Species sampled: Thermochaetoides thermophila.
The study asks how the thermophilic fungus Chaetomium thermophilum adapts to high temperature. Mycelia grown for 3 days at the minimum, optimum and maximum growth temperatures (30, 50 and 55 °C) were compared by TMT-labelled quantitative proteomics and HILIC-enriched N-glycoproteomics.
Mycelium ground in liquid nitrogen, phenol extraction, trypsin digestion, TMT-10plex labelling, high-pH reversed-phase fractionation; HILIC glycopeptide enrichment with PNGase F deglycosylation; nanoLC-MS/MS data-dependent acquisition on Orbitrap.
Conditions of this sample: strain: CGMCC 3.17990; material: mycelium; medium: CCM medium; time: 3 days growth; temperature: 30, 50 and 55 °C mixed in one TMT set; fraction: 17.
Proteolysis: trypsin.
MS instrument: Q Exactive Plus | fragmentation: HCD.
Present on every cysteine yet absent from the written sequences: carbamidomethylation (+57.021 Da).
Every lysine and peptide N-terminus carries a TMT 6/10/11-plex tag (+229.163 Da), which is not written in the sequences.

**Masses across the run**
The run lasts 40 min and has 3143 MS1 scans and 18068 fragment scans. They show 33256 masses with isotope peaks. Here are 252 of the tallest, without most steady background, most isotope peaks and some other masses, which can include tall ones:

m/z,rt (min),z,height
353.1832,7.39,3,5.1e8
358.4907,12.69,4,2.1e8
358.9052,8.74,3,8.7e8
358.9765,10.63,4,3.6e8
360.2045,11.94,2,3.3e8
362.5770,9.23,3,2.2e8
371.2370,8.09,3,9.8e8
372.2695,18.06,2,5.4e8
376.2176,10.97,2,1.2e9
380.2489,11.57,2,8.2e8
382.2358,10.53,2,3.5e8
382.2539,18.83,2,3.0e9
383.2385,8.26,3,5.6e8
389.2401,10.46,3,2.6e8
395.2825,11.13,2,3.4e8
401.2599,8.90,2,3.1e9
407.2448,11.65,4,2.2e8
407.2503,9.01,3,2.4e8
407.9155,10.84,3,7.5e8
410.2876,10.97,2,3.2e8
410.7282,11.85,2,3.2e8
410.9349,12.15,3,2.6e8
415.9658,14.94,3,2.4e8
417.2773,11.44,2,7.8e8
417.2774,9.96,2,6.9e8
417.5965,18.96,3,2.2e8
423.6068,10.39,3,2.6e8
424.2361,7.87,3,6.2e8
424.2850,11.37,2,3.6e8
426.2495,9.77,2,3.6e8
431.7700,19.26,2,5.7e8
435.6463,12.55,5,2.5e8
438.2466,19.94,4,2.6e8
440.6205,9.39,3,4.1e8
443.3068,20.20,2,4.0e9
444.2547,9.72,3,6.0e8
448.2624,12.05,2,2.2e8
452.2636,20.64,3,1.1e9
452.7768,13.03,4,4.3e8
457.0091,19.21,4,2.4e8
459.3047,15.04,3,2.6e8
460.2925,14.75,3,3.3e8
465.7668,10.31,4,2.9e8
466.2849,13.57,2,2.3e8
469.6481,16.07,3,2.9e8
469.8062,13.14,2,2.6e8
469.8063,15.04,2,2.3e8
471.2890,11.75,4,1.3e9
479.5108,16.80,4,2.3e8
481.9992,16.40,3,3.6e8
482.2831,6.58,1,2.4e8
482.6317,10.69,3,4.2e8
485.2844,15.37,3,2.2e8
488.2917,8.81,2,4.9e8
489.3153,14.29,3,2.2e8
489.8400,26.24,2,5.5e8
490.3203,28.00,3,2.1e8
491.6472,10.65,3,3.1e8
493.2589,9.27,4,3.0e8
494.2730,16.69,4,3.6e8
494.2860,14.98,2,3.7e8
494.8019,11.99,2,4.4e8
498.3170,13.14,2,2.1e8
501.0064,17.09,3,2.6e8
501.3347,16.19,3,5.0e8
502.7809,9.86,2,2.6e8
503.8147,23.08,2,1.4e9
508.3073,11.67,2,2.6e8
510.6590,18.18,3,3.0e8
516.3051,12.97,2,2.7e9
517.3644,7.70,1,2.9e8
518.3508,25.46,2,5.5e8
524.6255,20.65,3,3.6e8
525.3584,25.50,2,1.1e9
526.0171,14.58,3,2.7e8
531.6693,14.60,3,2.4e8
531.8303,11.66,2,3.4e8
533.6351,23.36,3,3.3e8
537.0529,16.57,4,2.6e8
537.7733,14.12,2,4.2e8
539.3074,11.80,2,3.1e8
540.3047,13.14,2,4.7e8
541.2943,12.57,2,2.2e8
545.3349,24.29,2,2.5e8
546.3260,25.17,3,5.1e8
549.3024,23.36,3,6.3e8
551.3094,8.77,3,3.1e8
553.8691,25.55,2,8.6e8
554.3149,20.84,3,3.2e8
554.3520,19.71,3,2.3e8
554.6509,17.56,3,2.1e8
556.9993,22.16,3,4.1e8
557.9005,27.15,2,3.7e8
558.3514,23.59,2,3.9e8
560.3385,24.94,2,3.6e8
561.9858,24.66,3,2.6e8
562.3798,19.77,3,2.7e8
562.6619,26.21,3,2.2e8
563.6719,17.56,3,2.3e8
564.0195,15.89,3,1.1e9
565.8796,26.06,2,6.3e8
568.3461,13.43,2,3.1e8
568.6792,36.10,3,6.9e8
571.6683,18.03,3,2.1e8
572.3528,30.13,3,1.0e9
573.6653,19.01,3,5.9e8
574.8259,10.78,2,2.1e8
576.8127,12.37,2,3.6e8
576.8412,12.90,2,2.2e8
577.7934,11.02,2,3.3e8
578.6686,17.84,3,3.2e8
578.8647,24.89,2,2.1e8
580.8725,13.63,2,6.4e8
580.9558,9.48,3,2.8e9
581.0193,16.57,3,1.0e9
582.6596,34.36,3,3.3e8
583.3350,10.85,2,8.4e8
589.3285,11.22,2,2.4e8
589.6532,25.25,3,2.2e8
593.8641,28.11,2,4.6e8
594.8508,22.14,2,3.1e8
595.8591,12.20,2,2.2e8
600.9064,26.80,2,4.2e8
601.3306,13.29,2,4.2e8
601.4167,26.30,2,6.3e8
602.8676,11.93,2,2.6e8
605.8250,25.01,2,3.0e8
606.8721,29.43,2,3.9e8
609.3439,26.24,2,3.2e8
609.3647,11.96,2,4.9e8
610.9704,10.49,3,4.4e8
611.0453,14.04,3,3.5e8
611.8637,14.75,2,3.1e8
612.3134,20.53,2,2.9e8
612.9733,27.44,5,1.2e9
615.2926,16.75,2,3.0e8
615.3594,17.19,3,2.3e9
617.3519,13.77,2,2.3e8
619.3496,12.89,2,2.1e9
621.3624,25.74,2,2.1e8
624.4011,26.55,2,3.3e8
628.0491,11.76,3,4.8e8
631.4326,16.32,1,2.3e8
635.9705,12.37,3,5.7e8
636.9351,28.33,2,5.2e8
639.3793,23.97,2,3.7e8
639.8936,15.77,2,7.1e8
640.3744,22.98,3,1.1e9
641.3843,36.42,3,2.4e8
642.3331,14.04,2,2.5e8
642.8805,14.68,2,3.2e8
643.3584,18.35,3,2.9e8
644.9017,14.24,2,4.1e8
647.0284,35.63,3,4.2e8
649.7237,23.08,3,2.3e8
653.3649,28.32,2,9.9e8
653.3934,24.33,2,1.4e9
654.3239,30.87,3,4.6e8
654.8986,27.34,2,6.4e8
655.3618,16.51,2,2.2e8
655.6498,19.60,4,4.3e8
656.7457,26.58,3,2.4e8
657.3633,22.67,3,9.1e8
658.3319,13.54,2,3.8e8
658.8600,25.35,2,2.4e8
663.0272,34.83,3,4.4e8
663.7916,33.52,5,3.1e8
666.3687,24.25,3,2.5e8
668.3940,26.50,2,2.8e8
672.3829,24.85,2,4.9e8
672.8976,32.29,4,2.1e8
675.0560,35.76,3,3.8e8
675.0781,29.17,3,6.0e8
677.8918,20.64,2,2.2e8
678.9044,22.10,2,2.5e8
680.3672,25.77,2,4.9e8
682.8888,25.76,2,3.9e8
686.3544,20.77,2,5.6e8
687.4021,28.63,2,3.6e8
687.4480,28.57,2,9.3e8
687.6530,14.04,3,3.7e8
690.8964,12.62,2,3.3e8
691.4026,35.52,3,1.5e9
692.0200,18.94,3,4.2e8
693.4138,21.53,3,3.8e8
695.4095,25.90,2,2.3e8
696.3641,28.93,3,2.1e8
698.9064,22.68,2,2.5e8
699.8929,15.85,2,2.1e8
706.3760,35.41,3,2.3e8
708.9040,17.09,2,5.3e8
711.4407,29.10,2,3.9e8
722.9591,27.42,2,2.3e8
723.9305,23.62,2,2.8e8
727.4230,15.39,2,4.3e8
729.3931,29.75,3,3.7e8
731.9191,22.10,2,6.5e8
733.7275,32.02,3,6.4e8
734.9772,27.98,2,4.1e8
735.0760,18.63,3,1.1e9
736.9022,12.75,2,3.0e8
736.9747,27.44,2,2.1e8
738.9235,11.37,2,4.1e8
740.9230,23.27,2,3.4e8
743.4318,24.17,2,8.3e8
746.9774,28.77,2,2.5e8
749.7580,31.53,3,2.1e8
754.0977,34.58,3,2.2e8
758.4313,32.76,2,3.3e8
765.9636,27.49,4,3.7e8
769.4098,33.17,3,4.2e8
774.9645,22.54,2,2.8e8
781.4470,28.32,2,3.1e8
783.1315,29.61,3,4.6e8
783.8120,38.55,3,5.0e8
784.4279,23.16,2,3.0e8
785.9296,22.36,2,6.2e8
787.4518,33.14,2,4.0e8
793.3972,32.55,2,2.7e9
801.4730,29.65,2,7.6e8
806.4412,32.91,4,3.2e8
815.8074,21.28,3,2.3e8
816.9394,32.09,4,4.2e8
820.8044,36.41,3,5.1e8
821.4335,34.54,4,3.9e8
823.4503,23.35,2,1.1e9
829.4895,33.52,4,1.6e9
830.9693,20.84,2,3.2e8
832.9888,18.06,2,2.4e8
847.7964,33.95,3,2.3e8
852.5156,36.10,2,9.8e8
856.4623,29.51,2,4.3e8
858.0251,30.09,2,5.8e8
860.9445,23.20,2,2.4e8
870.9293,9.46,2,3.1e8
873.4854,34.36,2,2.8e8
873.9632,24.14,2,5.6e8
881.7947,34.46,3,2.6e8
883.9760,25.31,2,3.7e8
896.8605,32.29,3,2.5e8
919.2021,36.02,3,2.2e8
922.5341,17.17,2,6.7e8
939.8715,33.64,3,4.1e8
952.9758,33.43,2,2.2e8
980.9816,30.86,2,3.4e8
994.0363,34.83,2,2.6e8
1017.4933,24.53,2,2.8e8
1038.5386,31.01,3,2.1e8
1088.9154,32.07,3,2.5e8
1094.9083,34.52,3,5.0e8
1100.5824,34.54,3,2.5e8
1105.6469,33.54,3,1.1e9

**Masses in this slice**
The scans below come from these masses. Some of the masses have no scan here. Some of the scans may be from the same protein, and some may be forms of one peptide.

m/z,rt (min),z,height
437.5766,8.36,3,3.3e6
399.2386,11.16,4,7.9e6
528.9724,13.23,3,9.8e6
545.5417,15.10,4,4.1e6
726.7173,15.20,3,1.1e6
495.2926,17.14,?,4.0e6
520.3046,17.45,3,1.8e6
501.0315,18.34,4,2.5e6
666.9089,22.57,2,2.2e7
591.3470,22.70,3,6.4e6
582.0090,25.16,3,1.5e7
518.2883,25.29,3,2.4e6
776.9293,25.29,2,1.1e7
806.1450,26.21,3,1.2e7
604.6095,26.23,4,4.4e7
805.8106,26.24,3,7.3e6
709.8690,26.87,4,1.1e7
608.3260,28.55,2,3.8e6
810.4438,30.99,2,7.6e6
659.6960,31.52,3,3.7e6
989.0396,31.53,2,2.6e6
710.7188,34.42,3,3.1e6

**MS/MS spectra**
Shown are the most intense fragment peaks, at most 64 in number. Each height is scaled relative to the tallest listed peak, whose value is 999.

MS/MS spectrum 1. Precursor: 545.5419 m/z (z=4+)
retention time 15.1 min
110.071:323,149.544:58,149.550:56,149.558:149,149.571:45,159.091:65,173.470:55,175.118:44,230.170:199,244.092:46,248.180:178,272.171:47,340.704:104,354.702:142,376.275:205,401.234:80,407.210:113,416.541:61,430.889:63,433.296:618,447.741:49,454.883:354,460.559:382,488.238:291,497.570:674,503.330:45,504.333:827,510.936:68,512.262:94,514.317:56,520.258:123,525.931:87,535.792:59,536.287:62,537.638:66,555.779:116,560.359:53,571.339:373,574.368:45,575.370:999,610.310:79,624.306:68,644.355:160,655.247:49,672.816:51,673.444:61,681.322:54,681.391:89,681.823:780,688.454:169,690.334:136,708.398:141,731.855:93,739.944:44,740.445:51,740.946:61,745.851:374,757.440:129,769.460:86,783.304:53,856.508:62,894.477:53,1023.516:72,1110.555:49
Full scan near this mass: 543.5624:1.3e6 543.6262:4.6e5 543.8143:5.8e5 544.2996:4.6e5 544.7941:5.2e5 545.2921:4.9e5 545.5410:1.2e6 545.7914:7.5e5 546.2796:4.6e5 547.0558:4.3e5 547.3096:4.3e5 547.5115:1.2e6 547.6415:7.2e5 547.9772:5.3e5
What each peak is: y4 575.370 | y3 504.333 | b10(2+) 681.823 | b11(3+) 497.570 | y2 433.296 | b11(2+) 745.851 | b4 571.339 | b10(3+) 454.883 | imm H 110.071 | y1 376.275 | tag ion 230.170 | y5 688.454 | b5(2+) 354.702 | b5 708.398 | b8(2+) 555.779 | b7(2+) 512.262 | b2 401.234 | b7 1023.516 | b9(2+) 624.306 | imm W 159.091 | b9(3+) 416.541 | b3 514.317 | b6 894.477 | b10-18(2+) 672.816 | b8 1110.555 | b6(2+) 447.741 | internal DQ 244.092
Suggested sequence: GNLGHWESHDQIAAGK as its M+1 isotope
Assignment confidence: 99%
Protein: Probable dipeptidyl-aminopeptidase B (CTHT_0073090, G0SHR4, Chaetomium thermophilum)

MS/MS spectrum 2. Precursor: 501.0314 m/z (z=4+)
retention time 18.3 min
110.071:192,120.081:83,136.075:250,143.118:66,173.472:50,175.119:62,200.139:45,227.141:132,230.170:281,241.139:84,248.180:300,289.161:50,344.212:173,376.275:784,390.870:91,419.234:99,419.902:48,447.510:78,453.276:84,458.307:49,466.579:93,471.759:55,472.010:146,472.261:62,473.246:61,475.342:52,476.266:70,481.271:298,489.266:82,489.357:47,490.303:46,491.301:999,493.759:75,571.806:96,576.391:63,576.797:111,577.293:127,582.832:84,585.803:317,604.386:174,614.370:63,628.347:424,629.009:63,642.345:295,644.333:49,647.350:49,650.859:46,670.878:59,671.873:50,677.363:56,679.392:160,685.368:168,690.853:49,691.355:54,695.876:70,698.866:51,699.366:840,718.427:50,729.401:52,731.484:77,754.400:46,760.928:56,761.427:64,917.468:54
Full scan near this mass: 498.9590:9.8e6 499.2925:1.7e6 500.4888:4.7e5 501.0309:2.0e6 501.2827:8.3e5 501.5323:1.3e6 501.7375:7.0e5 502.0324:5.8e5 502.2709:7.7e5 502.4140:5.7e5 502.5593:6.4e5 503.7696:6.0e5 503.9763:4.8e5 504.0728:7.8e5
What each peak is: y2 491.301 | b9(2+) 699.366 | y1 376.275 | b7(2+) 585.803 | b2 481.271 | b8(2+) 642.345 | tag ion 230.170 | imm Y 136.075 | imm H 110.071 | y3 604.386 | b1 344.212 | y9(2+) 679.392 | b7-17(2+) 577.293 | b7-18(2+) 576.797 | b9(3+) 466.579 | b7(3+) 390.870 | a2 453.276 | b2(2+) 241.139 | b5(2+) 493.759 | y10(2+) 13C 761.427 | y9-17(2+) 670.878 | y10(2+) 760.928 | b9-17(2+) 13C 691.355 | y4 718.427 | b9-17(2+) 690.853 | b3 644.333
Suggested sequence: NHYWRPSINIDK
Assignment confidence: 99%
Protein: Large ribosomal subunit protein uL15 (CTHT_0067510, G0SGT6, Chaetomium thermophilum)

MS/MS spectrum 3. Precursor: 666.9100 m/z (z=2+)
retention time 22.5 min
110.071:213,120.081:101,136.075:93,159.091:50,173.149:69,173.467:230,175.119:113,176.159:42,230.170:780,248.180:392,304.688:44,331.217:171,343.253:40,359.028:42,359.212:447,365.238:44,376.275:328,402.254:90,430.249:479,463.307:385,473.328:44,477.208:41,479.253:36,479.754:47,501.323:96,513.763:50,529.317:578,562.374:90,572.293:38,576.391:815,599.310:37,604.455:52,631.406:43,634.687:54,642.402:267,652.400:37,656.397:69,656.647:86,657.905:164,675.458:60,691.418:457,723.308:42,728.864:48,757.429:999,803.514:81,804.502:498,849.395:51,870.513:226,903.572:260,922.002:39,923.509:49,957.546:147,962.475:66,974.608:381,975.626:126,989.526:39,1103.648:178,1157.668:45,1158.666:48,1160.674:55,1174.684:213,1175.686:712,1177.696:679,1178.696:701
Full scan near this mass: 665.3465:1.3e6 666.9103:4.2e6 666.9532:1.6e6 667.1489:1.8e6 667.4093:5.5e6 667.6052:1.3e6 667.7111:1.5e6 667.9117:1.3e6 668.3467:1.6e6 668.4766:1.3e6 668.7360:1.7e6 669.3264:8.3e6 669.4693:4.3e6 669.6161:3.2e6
What each peak is: b5 757.429 | y3 576.391 | tag ion 230.170 | b3 529.317 | y5 804.502 | b2 430.249 | y4 691.418 | b1 359.212 | y2 463.307 | y7 974.608 | y1 376.275 | b4 642.402 | y6 903.572 | b6 870.513 | a1 331.217 | prec-18(2+) 657.905 | b7 957.546 | a3 501.323 | a2 402.254
Suggested sequence: EAVLDLSK
Assignment confidence: 99%
Protein: Mating factor A secretion protein STE6-like protein (CTHT_0025690, G0S617, Chaetomium thermophilum)

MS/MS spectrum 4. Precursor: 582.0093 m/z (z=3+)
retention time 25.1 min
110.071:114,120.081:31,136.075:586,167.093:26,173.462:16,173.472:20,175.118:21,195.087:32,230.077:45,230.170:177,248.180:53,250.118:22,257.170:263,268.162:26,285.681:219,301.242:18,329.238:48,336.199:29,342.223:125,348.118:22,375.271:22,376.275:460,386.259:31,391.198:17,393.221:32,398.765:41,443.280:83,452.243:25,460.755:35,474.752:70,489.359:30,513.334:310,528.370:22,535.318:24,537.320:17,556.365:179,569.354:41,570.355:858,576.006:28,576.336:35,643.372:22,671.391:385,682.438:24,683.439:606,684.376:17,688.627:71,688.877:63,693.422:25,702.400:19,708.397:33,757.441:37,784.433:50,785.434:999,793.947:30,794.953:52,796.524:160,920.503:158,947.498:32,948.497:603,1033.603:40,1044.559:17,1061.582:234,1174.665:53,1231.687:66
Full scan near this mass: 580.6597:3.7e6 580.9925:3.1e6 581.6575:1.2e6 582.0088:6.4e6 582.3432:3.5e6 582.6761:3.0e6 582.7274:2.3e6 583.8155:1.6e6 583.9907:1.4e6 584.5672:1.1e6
What each peak is: b6 785.434 | y3 570.355 | y4 683.439 | b7 948.497 | imm Y 136.075 | y1 376.275 | b5 671.391 | y2 513.334 | y2(2+) 257.170 | b8 1061.582 | y3(2+) 285.681 | b4 556.365 | tag ion 230.170 | y5 796.524 | a7 920.503 | y4(2+) 342.223 | imm H 110.071 | b3 443.280 | b10 1231.687 | b9 1174.665 | b1 329.238 | internal DN 230.077 | y5(2+) 398.765 | a6 757.441 | prec-17(3+) 576.336 | y11(2+) 708.397 | internal GH 195.087 | b2 386.259 | prec-18(3+) 576.006 | internal GH-28 167.093 | a4 528.370 | a1 301.242 | internal NYL 391.198 | b8-17 1044.559 | y7(2+) 537.320
Suggested sequence: VGGLDNYLLGHK
Assignment confidence: 99%
Protein: Large ribosomal subunit protein bL28m (CTHT_0000620, G0RYU6, Chaetomium thermophilum)

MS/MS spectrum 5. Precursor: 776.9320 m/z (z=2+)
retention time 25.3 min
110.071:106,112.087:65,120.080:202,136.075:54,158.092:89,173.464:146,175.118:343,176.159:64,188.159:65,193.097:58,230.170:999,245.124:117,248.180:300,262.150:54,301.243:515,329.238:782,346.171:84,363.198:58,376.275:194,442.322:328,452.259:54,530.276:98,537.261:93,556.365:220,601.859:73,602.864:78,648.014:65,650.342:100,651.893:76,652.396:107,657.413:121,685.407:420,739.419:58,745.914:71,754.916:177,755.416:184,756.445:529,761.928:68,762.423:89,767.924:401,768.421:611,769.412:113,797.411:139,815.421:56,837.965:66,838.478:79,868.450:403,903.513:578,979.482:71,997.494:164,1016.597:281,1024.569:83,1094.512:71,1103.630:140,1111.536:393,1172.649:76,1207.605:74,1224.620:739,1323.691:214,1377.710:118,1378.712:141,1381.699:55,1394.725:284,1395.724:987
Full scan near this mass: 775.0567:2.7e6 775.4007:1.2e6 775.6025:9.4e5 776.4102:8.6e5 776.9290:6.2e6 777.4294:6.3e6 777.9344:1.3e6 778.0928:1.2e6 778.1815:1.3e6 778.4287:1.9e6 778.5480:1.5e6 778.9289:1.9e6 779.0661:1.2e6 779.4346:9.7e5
What each peak is: tag ion 230.170 | b1 329.238 | y11 1224.620 | prec-17(2+) 768.421 | b6 903.513 | b5 756.445 | a1 301.243 | b4 685.407 | y8 868.450 | prec-18(2+) 767.924 | y10 1111.536 | y1 175.118 | b2 442.322 | b7 1016.597 | b3 556.365 | imm F 120.080 | y9 997.494 | b8 1103.630 | y7 797.411 | a4 657.413 | y2-17 245.124 | y6 650.342 | y5 537.261 | y1-17 158.092 | y3-17 346.171 | b9-18 1172.649 | y9-18 979.482 | y10-17 1094.512 | imm R-17 112.087 | b5-17 739.419 | y3 363.198 | y2 262.150
Suggested sequence: VLNEAFLSSTSR
Assignment confidence: 99%
Protein: Deoxycytidylate deaminase (CTHT_0052290, G0SDM3, Chaetomium thermophilum)

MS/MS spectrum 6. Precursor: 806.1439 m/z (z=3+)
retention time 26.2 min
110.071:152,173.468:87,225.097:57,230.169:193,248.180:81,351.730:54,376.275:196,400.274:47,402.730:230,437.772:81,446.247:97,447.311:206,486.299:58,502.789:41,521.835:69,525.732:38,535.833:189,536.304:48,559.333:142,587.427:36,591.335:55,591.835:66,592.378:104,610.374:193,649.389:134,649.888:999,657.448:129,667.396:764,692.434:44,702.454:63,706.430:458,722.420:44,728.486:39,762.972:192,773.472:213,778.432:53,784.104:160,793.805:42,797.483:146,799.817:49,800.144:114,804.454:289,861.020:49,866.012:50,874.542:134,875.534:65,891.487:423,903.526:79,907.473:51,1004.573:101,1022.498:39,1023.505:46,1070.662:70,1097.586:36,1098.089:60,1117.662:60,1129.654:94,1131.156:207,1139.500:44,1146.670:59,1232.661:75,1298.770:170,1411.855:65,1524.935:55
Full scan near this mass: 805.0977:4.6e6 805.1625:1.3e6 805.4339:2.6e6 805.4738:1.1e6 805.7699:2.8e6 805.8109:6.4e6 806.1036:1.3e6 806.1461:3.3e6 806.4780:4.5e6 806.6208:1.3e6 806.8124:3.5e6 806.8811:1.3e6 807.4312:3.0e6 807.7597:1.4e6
What each peak is: b8(2+) 649.888 | y4 667.396 | b9(2+) 706.430 | y6 891.487 | y5 804.454 | y5(2+) 402.730 | y2 447.311 | y1 376.275 | y3 610.374 | tag ion 230.169 | b10(2+) 762.972 | b6(2+) 535.833 | b8 1298.770 | imm H 110.071 | b11-18(2+) 797.483 | y8(2+) 559.333 | y4-18 649.389 | b4 874.542 | b7(2+) 592.378 | y7 1004.573 | y6(2+) 446.247 | b4(2+) 437.772 | b13(2+) 903.526 | b6 1070.662 | b9 1411.855 | b2 702.454 | y8 1117.662 | b5(2+) 486.299 | internal SH 225.097 | b10 1524.935 | b2(2+) 351.730 | b12-18(2+) 866.012 | y7(2+) 502.789 | b1 587.427
Suggested sequence: KDTAPVIDLLSHGYAK as its M+1 isotope
Assignment confidence: 99%
Protein: Large ribosomal subunit protein uL15 (CTHT_0067510, G0SGT6, Chaetomium thermophilum)

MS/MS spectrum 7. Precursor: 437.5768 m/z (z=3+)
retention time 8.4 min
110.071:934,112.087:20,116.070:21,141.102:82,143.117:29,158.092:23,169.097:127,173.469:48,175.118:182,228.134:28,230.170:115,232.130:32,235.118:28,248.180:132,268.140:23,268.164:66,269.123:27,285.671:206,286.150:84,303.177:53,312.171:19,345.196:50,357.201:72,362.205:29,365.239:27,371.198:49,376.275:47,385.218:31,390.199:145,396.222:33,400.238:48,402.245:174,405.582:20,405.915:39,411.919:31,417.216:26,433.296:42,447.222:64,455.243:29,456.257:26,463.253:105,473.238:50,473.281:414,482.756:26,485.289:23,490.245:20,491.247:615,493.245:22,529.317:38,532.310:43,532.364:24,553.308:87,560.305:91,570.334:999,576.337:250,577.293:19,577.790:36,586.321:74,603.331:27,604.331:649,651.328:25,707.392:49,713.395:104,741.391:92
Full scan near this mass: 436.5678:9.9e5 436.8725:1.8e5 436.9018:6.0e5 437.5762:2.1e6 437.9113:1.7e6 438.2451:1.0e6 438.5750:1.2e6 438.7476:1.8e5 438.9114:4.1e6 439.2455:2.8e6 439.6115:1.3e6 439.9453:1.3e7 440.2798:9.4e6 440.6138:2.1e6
What each peak is: y5 570.334 | imm H 110.071 | b3 604.331 | b2 491.247 | y4 473.281 | a3 576.337 | y5(2+) 285.671 | y1 175.118 | y3 402.245 | b1 390.199 | internal PA 169.097 | tag ion 230.170 | a2 463.253 | a4 713.395 | b4 741.391 | y5-17 553.308 | y2-17 286.150 | internal PA-28 141.102 | b3-18 586.321 | internal PAV 268.164 | y2 303.177 | b2-18 473.238 | b4(2+) 371.198 | y6 707.392 | internal PAVQ 396.222 | y3-17 385.218 | b6(2+) 455.243 | a1 362.205 | internal HP 235.118 | internal VQ 228.134 | y4-17 456.257 | y1-17 158.092 | imm R-17 112.087
Suggested sequence: CTLHPAVQR
Assignment confidence: 99%
Protein: Poly [ADP-ribose] polymerase (CTHT_0050720, G0SD40, Chaetomium thermophilum)

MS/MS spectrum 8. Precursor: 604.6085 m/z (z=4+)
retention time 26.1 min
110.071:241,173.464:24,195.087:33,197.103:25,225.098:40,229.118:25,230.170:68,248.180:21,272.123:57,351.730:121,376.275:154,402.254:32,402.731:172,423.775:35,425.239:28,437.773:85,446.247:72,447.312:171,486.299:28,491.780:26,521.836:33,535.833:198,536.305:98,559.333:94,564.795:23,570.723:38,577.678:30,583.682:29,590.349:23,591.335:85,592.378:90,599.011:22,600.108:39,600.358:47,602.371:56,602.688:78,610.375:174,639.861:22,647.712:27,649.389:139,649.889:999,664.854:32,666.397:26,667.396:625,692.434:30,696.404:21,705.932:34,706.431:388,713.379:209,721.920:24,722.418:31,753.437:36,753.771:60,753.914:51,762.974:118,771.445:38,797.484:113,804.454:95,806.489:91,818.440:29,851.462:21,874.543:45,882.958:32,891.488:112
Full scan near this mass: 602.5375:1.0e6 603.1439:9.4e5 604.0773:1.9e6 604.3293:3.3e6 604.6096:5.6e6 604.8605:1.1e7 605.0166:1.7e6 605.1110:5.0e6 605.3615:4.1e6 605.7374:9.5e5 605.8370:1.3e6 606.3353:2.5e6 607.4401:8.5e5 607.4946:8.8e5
What each peak is: b8(2+) 649.889 | y4 667.396 | b9(2+) 706.431 | imm H 110.071 | b6(2+) 535.833 | y3 610.375 | y5(2+) 402.731 | y2 447.312 | y1 376.275 | y4-18 649.389 | b2(2+) 351.730 | b10(2+) 762.974 | b11-18(2+) 797.484 | y6 891.488 | y5 804.454 | y8(2+) 559.333 | b11(2+) 806.489 | b7(2+) 592.378 | b4(2+) 437.773 | b13(3+) 602.688 | y6(2+) 446.247 | tag ion 230.170 | prec-17(4+) 600.358 | b4 874.543 | internal SH 225.098 | prec-18(4+) 600.108 | y12(2+) 771.445 | internal HG 195.087 | b3(2+) 402.254 | b12(3+) 583.682 | internal PVID 425.239 | b5(2+) 486.299 | internal SH-28 197.103 | internal ID 229.118
Suggested sequence: KDTAPVIDLLSHGYAK
Assignment confidence: 99%
Protein: Large ribosomal subunit protein uL15 (CTHT_0067510, G0SGT6, Chaetomium thermophilum)

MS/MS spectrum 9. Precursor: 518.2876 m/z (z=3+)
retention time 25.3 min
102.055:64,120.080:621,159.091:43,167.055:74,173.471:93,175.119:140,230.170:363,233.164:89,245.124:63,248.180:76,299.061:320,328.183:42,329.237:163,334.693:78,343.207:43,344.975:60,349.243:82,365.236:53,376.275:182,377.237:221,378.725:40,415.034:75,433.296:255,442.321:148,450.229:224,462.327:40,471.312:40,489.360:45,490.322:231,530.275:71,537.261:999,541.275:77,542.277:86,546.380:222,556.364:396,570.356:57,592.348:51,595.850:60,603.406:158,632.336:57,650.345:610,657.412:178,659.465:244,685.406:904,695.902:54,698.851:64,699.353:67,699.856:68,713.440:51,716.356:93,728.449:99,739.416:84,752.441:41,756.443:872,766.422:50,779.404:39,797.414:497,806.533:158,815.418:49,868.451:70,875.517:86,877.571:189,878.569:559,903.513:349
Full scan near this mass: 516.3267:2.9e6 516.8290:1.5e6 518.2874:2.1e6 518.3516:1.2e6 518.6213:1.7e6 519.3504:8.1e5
Same neutral mass as scan 5, at another charge and at about the same time. The peaks in common include scan 5's b4, b5, b6, y1, y5, y6, y7 and y8.
What each peak is: y5 537.261 | b4 685.406 | b5 756.443 | imm F 120.080 | y6 650.345 | y7 797.414 | b3 556.364 | tag ion 230.170 | b6 903.513 | y4 450.229 | a4 657.412 | b1 329.237 | b2 442.321 | y1 175.119 | a5 728.449 | a6 875.517 | b5-17 739.416 | y8 868.451 | imm E 102.055 | y2-17 245.124 | y6-18 632.336 | y7-18 779.404
Suggested sequence: VLNEAFLSSTSR
Assignment confidence: 99%
Protein: Deoxycytidylate deaminase (CTHT_0052290, G0SDM3, Chaetomium thermophilum)

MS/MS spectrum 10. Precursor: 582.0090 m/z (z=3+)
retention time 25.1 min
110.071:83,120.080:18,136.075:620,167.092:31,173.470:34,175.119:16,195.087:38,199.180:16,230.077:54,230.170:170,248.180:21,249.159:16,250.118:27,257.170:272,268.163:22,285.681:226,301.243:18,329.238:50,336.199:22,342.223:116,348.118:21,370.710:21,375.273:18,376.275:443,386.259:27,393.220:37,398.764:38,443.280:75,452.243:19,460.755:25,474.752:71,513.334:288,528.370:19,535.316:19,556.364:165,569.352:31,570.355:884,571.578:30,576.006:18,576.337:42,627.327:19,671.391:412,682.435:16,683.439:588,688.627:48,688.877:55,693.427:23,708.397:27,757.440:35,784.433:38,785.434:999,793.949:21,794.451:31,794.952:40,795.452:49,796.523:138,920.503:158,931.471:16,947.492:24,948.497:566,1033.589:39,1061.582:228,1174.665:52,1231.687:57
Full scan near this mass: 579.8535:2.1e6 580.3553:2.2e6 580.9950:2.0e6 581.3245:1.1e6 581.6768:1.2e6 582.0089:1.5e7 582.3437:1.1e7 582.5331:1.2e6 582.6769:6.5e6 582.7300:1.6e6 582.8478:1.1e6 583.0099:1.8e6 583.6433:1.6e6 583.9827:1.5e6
Same precursor as scan 4 and at about the same time. Shared peaks include scan 4's y2(2+), y3, y3(2+), y4, y4(2+), y5, y5(2+) and y11(2+).
What each peak is: b6 785.434 | y3 570.355 | imm Y 136.075 | y4 683.439 | b7 948.497 | y1 376.275 | b5 671.391 | y2 513.334 | y2(2+) 257.170 | b8 1061.582 | y3(2+) 285.681 | tag ion 230.170 | b4 556.364 | a7 920.503 | y5 796.523 | y4(2+) 342.223 | imm H 110.071 | b3 443.280 | b10 1231.687 | internal DN 230.077 | b9 1174.665 | b1 329.238 | prec-17(3+) 576.337 | a8 1033.589 | y5(2+) 398.764 | internal GH 195.087 | a6 757.440 | internal GH-28 167.092 | y11(2+) 708.397 | b2 386.259 | a4 528.370 | prec-18(3+) 576.006 | a1 301.243 | b7-17 931.471
Suggested sequence: VGGLDNYLLGHK
Assignment confidence: 99%
Protein: Large ribosomal subunit protein bL28m (CTHT_0000620, G0RYU6, Chaetomium thermophilum)

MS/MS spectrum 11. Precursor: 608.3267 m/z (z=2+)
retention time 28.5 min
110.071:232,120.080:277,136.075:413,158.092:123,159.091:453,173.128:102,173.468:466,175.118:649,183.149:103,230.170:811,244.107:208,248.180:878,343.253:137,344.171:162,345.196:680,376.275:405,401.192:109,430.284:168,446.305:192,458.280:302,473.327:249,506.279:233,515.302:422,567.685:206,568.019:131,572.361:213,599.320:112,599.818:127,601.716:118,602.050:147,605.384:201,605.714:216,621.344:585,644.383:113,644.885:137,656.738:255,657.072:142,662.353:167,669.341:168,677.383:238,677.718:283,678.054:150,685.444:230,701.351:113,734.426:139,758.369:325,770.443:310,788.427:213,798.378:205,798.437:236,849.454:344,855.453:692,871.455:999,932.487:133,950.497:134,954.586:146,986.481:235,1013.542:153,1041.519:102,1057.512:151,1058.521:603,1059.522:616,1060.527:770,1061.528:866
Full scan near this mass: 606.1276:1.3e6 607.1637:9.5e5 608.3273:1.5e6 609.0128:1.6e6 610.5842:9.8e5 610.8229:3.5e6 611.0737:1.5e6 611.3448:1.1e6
What each peak is: y7 871.455 | tag ion 230.170 | b6 855.453 | b1 345.196 | y1 175.118 | imm W 159.091 | b3 515.302 | y6 758.369 | b2 458.280 | b5 798.437 | a2 430.284 | y2-17 344.171 | prec-17(2+) 599.818 | y1-17 158.092 | y5 701.351 | prec-18(2+) 599.320 | y3-17 401.192
Suggested sequence: DLGPWGWR
Assignment confidence: 99%
Protein: Large ribosomal subunit protein bL28m (CTHT_0000620, G0RYU6, Chaetomium thermophilum)

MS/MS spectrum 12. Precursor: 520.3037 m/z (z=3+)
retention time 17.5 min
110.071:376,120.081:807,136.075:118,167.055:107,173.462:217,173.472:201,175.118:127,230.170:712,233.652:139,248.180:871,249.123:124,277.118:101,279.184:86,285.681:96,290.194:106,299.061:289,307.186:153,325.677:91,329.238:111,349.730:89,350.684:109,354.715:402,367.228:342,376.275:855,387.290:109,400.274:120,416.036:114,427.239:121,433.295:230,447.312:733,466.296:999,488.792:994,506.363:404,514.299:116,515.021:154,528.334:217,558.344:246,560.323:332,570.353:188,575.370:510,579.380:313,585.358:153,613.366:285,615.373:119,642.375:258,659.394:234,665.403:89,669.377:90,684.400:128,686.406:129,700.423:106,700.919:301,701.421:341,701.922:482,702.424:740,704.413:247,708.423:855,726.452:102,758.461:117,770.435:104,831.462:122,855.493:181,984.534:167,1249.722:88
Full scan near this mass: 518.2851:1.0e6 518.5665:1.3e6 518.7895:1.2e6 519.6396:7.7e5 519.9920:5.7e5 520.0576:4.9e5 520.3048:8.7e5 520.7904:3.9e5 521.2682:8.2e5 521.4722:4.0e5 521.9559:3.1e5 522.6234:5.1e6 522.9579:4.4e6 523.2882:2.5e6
What each peak is: b2 466.296 | b4 708.423 | y1 376.275 | imm F 120.081 | y2 447.312 | tag ion 230.170 | y3 575.370 | b4(2+) 354.715 | imm H 110.071 | b1 367.228 | b3 579.380 | y4 704.413 | y3-17 558.344 | b5 855.493 | b6 984.534 | b2(2+) 233.652 | y4-18 686.406 | internal EF-28 249.123 | prec-18(3+) 514.299 | b3(2+) 290.194 | internal EF 277.118
Suggested sequence: HVLEFEQAK
Assignment confidence: 99%
Protein: Uncharacterized protein (CTHT_0041160, G0SA65, Chaetomium thermophilum)

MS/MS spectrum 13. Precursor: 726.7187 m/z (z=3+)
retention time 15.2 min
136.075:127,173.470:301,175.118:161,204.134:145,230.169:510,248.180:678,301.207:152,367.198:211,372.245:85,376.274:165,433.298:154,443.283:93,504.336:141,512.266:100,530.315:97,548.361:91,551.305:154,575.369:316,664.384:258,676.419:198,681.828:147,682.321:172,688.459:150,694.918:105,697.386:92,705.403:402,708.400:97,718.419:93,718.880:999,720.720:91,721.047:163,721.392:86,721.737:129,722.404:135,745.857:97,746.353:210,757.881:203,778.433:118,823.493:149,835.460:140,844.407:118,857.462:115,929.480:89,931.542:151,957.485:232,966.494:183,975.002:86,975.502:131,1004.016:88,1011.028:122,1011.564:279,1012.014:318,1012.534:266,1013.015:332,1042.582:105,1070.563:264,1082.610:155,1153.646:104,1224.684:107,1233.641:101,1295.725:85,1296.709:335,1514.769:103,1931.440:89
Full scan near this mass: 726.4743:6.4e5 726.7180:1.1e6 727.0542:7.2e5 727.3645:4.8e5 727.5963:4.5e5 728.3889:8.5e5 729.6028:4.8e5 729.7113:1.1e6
What each peak is: tag ion 230.169 | y4 575.369 | y1 376.274 | prec-17(3+) 721.047 | y2 433.298 | y7 931.542 | y5 688.459 | b10(2+) 681.828 | y3 504.336 | b7(2+) 512.266 | b11(2+) 745.857 | b5 708.400 | prec-18(3+) 720.720
Suggested sequence: GNLGHWESHDQIAAGK
Assignment confidence: 90%
Protein: Probable dipeptidyl-aminopeptidase B (CTHT_0073090, G0SHR4, Chaetomium thermophilum)
Probable second peptide in the scan: AAASTFGATAK [z=2] - b2 372.245 | b3 443.283 | b4 530.315 | y3 548.361 | y5 676.419 | b6 778.433 | y6 823.493 | y8 1011.564 | y9 1082.610 | y10 1153.646

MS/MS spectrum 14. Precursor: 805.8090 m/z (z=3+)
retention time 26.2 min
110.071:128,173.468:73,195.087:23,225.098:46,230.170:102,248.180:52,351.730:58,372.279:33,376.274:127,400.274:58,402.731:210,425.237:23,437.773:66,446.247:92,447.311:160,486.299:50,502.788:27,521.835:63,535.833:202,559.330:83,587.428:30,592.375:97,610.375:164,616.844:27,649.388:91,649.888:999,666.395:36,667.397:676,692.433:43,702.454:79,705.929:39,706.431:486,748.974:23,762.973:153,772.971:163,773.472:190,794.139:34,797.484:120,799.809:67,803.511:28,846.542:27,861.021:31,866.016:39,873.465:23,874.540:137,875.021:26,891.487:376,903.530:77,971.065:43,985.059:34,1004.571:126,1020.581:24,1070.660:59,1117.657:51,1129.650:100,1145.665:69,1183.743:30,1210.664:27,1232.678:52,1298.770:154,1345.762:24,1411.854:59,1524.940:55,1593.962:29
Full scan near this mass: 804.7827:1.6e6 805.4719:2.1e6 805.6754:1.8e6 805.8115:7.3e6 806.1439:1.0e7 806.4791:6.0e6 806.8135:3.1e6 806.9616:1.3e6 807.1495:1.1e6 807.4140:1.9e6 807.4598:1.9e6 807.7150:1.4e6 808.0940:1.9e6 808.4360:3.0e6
The same neutral mass as scan 8, at another charge and at about the same time. Recurring here: scan 8's y1, y2, y3, y4, y5(2+), y6, y6(2+) and y8(2+).
What each peak is: b8(2+) 649.888 | y4 667.397 | b9(2+) 706.431 | y6 891.487 | y5(2+) 402.731 | b6(2+) 535.833 | y3 610.375 | y2 447.311 | b8 1298.770 | b10(2+) 762.973 | b4 874.540 | imm H 110.071 | y1 376.274 | y7 1004.571 | b11-18(2+) 797.484 | tag ion 230.170 | b7(2+) 592.375 | y6(2+) 446.247 | y4-18 649.388 | y8(2+) 559.330 | b2 702.454 | b13(2+) 903.530 | prec-18(3+) 799.809 | b4(2+) 437.773 | b9 1411.854 | b6 1070.660 | b2(2+) 351.730 | b10 1524.940 | y9 1232.678 | y8 1117.657 | b5(2+) 486.299 | internal SH 225.098 | b12-18(2+) 866.016 | b14(2+) 985.059 | b1 587.428 | b7 1183.743 | b11-18 1593.962 | y7(2+) 502.788 | y9(2+) 616.844 | a4 846.542 | b12(2+) 875.021 | y10 1345.762 | b15(2+) 1020.581 | internal PVID 425.237 | internal HG 195.087
Suggested sequence: KDTAPVIDLLSHGYAK
Assignment confidence: 99%
Protein: Large ribosomal subunit protein uL15 (CTHT_0067510, G0SGT6, Chaetomium thermophilum)

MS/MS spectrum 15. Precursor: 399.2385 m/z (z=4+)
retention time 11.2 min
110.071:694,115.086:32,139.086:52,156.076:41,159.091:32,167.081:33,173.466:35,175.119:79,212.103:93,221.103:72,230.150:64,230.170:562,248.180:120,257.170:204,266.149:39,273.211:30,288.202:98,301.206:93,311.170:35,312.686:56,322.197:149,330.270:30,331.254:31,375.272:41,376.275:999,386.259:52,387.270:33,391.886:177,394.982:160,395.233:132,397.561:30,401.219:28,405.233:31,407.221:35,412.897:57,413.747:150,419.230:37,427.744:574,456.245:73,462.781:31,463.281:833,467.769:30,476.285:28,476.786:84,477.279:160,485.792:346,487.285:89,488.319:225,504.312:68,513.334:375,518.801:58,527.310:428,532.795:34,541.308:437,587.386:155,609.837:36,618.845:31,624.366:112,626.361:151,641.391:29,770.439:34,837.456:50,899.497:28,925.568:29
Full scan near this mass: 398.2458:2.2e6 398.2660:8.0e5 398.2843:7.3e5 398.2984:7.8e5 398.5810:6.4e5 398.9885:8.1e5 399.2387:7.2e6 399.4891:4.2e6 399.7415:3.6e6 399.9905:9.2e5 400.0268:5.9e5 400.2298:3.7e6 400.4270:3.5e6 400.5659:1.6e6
What each peak is: y1 376.275 | imm H 110.071 | b5(2+) 427.744 | tag ion 230.170 | b7(2+) 541.308 | y2 513.334 | y2(2+) 257.170 | prec-17(4+) 394.982 | b6(2+) 477.279 | b3-17 626.361 | b3(2+) 322.197 | prec-17(4+) 13C 395.233 | y3-17 624.366 | b1 301.206 | internal PN 212.103 | b2 487.285 | y3-17(2+) 312.686 | b5-17 837.456 | b5-17(2+) 419.230 | b8(2+) 609.837 | internal PNV 311.170 | b7-17(2+) 532.795 | imm W 159.091 | a1 273.211 | y6-17(2+) 467.769 | y3 641.391 | y6(2+) 476.285
Suggested sequence: AWRPNVQHK
Assignment confidence: 99%
Protein: Large ribosomal subunit protein bL28m (CTHT_0000620, G0RYU6, Chaetomium thermophilum)

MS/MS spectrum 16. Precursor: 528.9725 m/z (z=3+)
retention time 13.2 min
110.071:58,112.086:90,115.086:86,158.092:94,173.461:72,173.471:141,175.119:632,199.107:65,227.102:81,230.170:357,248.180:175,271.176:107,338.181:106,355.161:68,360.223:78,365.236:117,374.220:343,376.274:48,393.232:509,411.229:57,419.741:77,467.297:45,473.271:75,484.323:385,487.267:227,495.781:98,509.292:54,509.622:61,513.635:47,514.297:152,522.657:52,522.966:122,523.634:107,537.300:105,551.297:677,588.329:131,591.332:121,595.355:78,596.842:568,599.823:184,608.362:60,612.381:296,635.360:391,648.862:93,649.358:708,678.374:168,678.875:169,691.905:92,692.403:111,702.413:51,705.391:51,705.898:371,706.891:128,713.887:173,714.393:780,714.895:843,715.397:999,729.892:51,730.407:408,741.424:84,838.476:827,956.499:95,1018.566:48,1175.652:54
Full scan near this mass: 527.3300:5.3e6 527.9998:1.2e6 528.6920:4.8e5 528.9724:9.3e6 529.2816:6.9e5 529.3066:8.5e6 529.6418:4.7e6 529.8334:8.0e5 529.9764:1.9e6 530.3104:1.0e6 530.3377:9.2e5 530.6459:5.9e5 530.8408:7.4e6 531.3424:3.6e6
What each peak is: y7 838.476 | b9(2+) 649.358 | b7(2+) 551.297 | y1 175.119 | y10(2+) 596.842 | b1 393.232 | b4-17 730.407 | y4 484.323 | b10(2+) 705.898 | tag ion 230.170 | b4(2+) 374.220 | y5 612.381 | b6(2+) 487.267 | b8(2+) 599.823 | y10-17(2+) 588.329 | prec-18(3+) 522.966 | b3 591.332 | a1 365.236 | y2-17 271.176 | b6-17 956.499 | y1-17 158.092 | imm R-17 112.086 | y6 741.424 | internal PE 227.102 | y5-17 595.355 | y7(2+) 419.741 | internal PEQ 355.161 | internal PT 199.107 | y7-17(2+) 411.229 | y10-17 1175.652 | y4-17 467.297
Suggested sequence: YPTRPEQPVLR
Assignment confidence: 99%
Protein: Mating factor A secretion protein STE6-like protein (CTHT_0025690, G0S617, Chaetomium thermophilum)

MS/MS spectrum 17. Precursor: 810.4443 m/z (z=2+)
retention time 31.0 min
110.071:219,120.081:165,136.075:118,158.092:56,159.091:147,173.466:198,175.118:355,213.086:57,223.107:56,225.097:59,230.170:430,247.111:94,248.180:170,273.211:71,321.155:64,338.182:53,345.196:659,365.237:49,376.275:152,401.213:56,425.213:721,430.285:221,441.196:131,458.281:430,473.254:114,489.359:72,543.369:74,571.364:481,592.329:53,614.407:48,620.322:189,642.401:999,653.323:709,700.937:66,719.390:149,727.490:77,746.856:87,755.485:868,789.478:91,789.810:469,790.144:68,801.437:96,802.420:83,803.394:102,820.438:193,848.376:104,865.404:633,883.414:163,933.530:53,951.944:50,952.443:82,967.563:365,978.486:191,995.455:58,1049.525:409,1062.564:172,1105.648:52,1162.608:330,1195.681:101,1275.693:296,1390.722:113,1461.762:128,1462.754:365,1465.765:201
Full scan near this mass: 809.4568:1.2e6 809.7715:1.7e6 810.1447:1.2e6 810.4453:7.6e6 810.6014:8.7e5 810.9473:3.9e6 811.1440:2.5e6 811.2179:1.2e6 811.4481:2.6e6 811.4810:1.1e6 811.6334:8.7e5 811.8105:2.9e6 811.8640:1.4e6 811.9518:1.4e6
What each peak is: b4 642.401 | b5 755.485 | y3 425.213 | y5 653.323 | b1 345.196 | y7 865.404 | b3 571.364 | tag ion 230.170 | b2 458.281 | y9 1049.525 | b7 967.563 | y1 175.118 | y10 1162.608 | y11 1275.693 | a2 430.285 | y8 978.486 | internal PDLD 441.196 | imm Y 136.075 | y7-17 848.376 | b9 1195.681 | prec-18(2+) 801.437 | a5 727.490 | a3 543.369 | y2-17 321.155 | internal PD 213.086 | y1-17 158.092 | y2 338.182 | a4 614.407
Suggested sequence: DIIAIPDLDSYR
Assignment confidence: 99%
Protein: Glutamine synthetase (CTHT_0010780, G0S0P7, Chaetomium thermophilum)

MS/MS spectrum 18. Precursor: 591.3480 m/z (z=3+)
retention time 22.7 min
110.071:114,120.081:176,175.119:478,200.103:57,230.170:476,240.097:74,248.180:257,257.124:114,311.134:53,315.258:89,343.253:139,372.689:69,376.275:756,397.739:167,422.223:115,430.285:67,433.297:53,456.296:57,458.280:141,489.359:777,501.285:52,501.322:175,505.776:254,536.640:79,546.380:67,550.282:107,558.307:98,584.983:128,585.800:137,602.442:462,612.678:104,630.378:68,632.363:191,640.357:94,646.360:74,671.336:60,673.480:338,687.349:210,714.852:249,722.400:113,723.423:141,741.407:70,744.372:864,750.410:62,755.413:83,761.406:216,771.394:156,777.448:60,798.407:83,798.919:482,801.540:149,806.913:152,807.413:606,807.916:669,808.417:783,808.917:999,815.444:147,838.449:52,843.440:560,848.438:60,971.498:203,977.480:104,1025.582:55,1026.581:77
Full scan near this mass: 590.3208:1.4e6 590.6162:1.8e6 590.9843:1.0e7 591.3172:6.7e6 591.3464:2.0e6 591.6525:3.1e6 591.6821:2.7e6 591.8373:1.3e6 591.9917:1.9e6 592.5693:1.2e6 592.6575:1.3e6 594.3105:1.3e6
What each peak is: b6 744.372 | y2 489.359 | y1 376.275 | b7 843.440 | tag ion 230.170 | y3 602.442 | y4 673.480 | b5 687.349 | b8 971.498 | y5 801.540 | a7 815.444 | b4 558.307 | b3 501.285
Suggested sequence: DVGGEGVQQALLK
Assignment confidence: 99%
Protein: Uncharacterized protein (CTHT_0006220, G0RYC7, Chaetomium thermophilum)
Probable second peptide in the scan: LSAMESEFKDR [z=3] - y1 175.119 | b2 430.285 | b3 501.322 | b4 632.363 | b5 761.406 | b6 848.438 | b7 977.480

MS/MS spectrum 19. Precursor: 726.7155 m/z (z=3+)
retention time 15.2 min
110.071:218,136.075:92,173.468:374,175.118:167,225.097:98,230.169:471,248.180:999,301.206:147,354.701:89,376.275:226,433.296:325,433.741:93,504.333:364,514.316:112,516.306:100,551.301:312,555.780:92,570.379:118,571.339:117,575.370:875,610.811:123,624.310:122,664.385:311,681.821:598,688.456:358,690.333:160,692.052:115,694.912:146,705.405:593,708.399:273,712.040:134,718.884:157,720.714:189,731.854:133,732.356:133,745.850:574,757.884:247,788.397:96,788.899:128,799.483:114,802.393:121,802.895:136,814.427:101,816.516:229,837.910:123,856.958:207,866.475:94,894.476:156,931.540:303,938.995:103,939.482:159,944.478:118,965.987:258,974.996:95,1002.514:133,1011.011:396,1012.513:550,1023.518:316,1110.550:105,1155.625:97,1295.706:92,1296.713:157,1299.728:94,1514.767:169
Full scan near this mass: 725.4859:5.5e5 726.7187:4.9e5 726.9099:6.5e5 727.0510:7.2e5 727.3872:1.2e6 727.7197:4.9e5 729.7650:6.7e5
Same precursor as scan 13 and at about the same time. Recurring here: that scan's b10(2+), b11(2+), y1, y2, y3, y4, y5 and y7.
What each peak is: y4 575.370 | b10(2+) 681.821 | b11(2+) 745.850 | tag ion 230.169 | y3 504.333 | y5 688.456 | y2 433.296 | b7 1023.518 | y7 931.540 | b5 708.399 | y6 816.516 | y1 376.275 | imm H 110.071 | prec-18(3+) 720.714 | b6 894.476 | b12(2+) 13C 802.895 | b13(2+) 837.910 | b9(2+) 624.310 | b12(2+) 802.393 | b4 571.339 | y6-17 799.483 | b3 514.316 | b8 1110.550 | internal SH 225.097 | y9 1155.625 | b8(2+) 555.780 | b5(2+) 354.701
Suggested sequence: GNLGHWESHDQIAAGK
Assignment confidence: 99%
Protein: Probable dipeptidyl-aminopeptidase B (CTHT_0073090, G0SHR4, Chaetomium thermophilum)

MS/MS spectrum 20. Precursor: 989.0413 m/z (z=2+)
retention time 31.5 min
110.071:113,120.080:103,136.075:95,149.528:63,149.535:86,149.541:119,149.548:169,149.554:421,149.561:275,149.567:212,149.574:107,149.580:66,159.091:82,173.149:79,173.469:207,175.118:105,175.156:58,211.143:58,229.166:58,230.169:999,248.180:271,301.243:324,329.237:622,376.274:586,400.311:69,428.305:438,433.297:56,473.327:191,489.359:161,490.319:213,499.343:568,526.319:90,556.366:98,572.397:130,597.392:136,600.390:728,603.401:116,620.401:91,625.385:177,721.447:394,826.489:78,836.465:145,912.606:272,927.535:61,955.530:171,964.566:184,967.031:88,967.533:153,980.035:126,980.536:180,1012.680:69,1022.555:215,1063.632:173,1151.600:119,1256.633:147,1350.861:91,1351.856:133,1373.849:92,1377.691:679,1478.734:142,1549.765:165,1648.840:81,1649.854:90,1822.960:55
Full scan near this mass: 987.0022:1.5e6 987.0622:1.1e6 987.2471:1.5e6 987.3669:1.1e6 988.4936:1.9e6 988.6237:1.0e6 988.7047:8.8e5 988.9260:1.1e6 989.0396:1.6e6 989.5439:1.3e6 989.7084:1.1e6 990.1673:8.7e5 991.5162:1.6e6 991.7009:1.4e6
What each peak is: tag ion 230.169 | b4 600.390 | y9 1377.691 | b1 329.237 | y1 376.274 | b3 499.343 | b2 428.305 | y4 721.447 | a1 301.243 | y6 1022.555 | prec-18(2+) 13C 980.536 | b7 955.530 | y11 1549.765 | y2 489.359 | b9 1256.633 | y5 836.465 | y10 1478.734 | a4 572.397 | prec-18(2+) 980.035 | y7 1151.600 | y3 620.401 | y12 13C 1649.854 | imm W 159.091 | y12 1648.840 | b6 826.489 | a2 400.311 | a7 927.535
Suggested sequence: VVATPEEWDTMLK
Assignment confidence: 99%
Protein: NTF2 domain-containing protein (CTHT_0065500, G0SG92, Chaetomium thermophilum)

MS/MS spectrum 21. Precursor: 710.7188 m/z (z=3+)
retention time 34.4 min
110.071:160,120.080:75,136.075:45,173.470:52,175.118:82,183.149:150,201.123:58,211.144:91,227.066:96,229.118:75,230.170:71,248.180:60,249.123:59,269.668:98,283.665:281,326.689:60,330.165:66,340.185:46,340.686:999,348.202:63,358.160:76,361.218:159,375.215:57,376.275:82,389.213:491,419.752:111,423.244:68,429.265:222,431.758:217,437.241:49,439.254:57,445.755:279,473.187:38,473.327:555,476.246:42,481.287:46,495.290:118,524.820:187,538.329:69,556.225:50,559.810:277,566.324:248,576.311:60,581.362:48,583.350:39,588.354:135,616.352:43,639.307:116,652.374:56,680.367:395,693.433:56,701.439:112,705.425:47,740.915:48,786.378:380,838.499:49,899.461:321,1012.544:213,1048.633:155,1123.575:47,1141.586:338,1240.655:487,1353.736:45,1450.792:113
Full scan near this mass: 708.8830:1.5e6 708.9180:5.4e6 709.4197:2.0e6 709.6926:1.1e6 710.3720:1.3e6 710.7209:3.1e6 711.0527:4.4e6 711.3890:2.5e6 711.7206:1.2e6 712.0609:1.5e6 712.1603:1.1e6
What each peak is: b5(2+) 340.686 | b6(2+) 389.213 | y10 1240.655 | b5 680.367 | y6 786.378 | y9 1141.586 | y7 899.461 | b4(2+) 283.665 | b7(2+) 445.755 | b9(2+) 559.810 | b4 566.324 | b3 429.265 | y8 1012.544 | imm H 110.071 | y3 361.218 | internal PI-28 183.149 | b8(2+) 495.290 | y5 639.307 | y12 1450.792 | internal PI 211.144 | y1 175.118 | internal VE 229.118 | imm F 120.080 | tag ion 230.170 | a4 538.329 | internal VE-28 201.123 | internal PIVE 439.254 | a5 652.374 | b7-17(2+) 437.241 | y9-18 1123.575 | y11 1353.736 | imm Y 136.075 | b10(2+) 616.352 | y4 476.246
Suggested sequence: AGAHNPIVELLFYDVSR
Assignment confidence: 99%
Protein: Probable dipeptidyl-aminopeptidase B (CTHT_0073090, G0SHR4, Chaetomium thermophilum)

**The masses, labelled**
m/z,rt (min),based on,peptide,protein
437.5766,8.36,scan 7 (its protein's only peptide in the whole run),CTLHPAVQR,Poly [ADP-ribose] polymerase (G0SD40) (rests on one peptide)
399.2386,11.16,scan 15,AWRPNVQHK,Large ribosomal subunit protein bL28m (G0RYU6)
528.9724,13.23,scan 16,YPTRPEQPVLR,Mating factor A secretion protein STE6-like protein (G0S617)
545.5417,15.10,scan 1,GNLGHWESHDQIAAGK as its M+1 isotope,Probable dipeptidyl-aminopeptidase B (G0SHR4)
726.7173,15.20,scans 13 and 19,GNLGHWESHDQIAAGK,Probable dipeptidyl-aminopeptidase B (G0SHR4)
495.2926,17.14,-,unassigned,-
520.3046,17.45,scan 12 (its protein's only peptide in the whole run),HVLEFEQAK,Uncharacterized protein (G0SA65) (rests on one peptide)
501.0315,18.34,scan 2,NHYWRPSINIDK,Large ribosomal subunit protein uL15 (G0SGT6)
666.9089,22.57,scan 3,EAVLDLSK,Mating factor A secretion protein STE6-like protein (G0S617)
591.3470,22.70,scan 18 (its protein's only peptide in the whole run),DVGGEGVQQALLK,Uncharacterized protein (G0RYC7) (rests on one peptide)
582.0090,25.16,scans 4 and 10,VGGLDNYLLGHK,Large ribosomal subunit protein bL28m (G0RYU6)
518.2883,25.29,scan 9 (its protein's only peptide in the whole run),VLNEAFLSSTSR,Deoxycytidylate deaminase (G0SDM3) (rests on one peptide)
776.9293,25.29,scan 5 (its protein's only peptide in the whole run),VLNEAFLSSTSR,Deoxycytidylate deaminase (G0SDM3) (rests on one peptide)
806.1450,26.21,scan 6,KDTAPVIDLLSHGYAK as its M+1 isotope,Large ribosomal subunit protein uL15 (G0SGT6)
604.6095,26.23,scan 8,KDTAPVIDLLSHGYAK,Large ribosomal subunit protein uL15 (G0SGT6)
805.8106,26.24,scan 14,KDTAPVIDLLSHGYAK,Large ribosomal subunit protein uL15 (G0SGT6)
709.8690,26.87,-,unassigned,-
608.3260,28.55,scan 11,DLGPWGWR,Large ribosomal subunit protein bL28m (G0RYU6)
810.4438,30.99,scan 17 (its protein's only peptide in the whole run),DIIAIPDLDSYR,Glutamine synthetase (G0S0P7) (rests on one peptide)
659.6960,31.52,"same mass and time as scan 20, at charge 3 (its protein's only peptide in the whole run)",VVATPEEWDTMLK,NTF2 domain-containing protein (G0SG92) (rests on one peptide)
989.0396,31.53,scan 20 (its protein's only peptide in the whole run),VVATPEEWDTMLK,NTF2 domain-containing protein (G0SG92) (rests on one peptide)
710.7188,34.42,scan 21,AGAHNPIVELLFYDVSR,Probable dipeptidyl-aminopeptidase B (G0SHR4)

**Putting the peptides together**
- Scans 1, 13, 19 and 21: 2 peptides of Probable dipeptidyl-aminopeptidase B (CTHT_0073090, G0SHR4, Chaetomium thermophilum). These scans cover residues 402-418 and 733-748 of its 923 residues.
- Scans 2, 6, 8 and 14: 2 peptides of Large ribosomal subunit protein uL15 (CTHT_0067510, G0SGT6, Chaetomium thermophilum). These scans cover residues 81-92 and 111-126 of its 164 residues.
- Scans 3 and 16: 2 peptides of Mating factor A secretion protein STE6-like protein (CTHT_0025690, G0S617, Chaetomium thermophilum). These scans cover residues 49-56 and 1117-1127 of its 1351 residues.
- Scans 4, 10, 11 and 15: 3 peptides of Large ribosomal subunit protein bL28m (CTHT_0000620, G0RYU6, Chaetomium thermophilum). These scans cover residues 93-101, 127-138 and 144-151 of its 236 residues.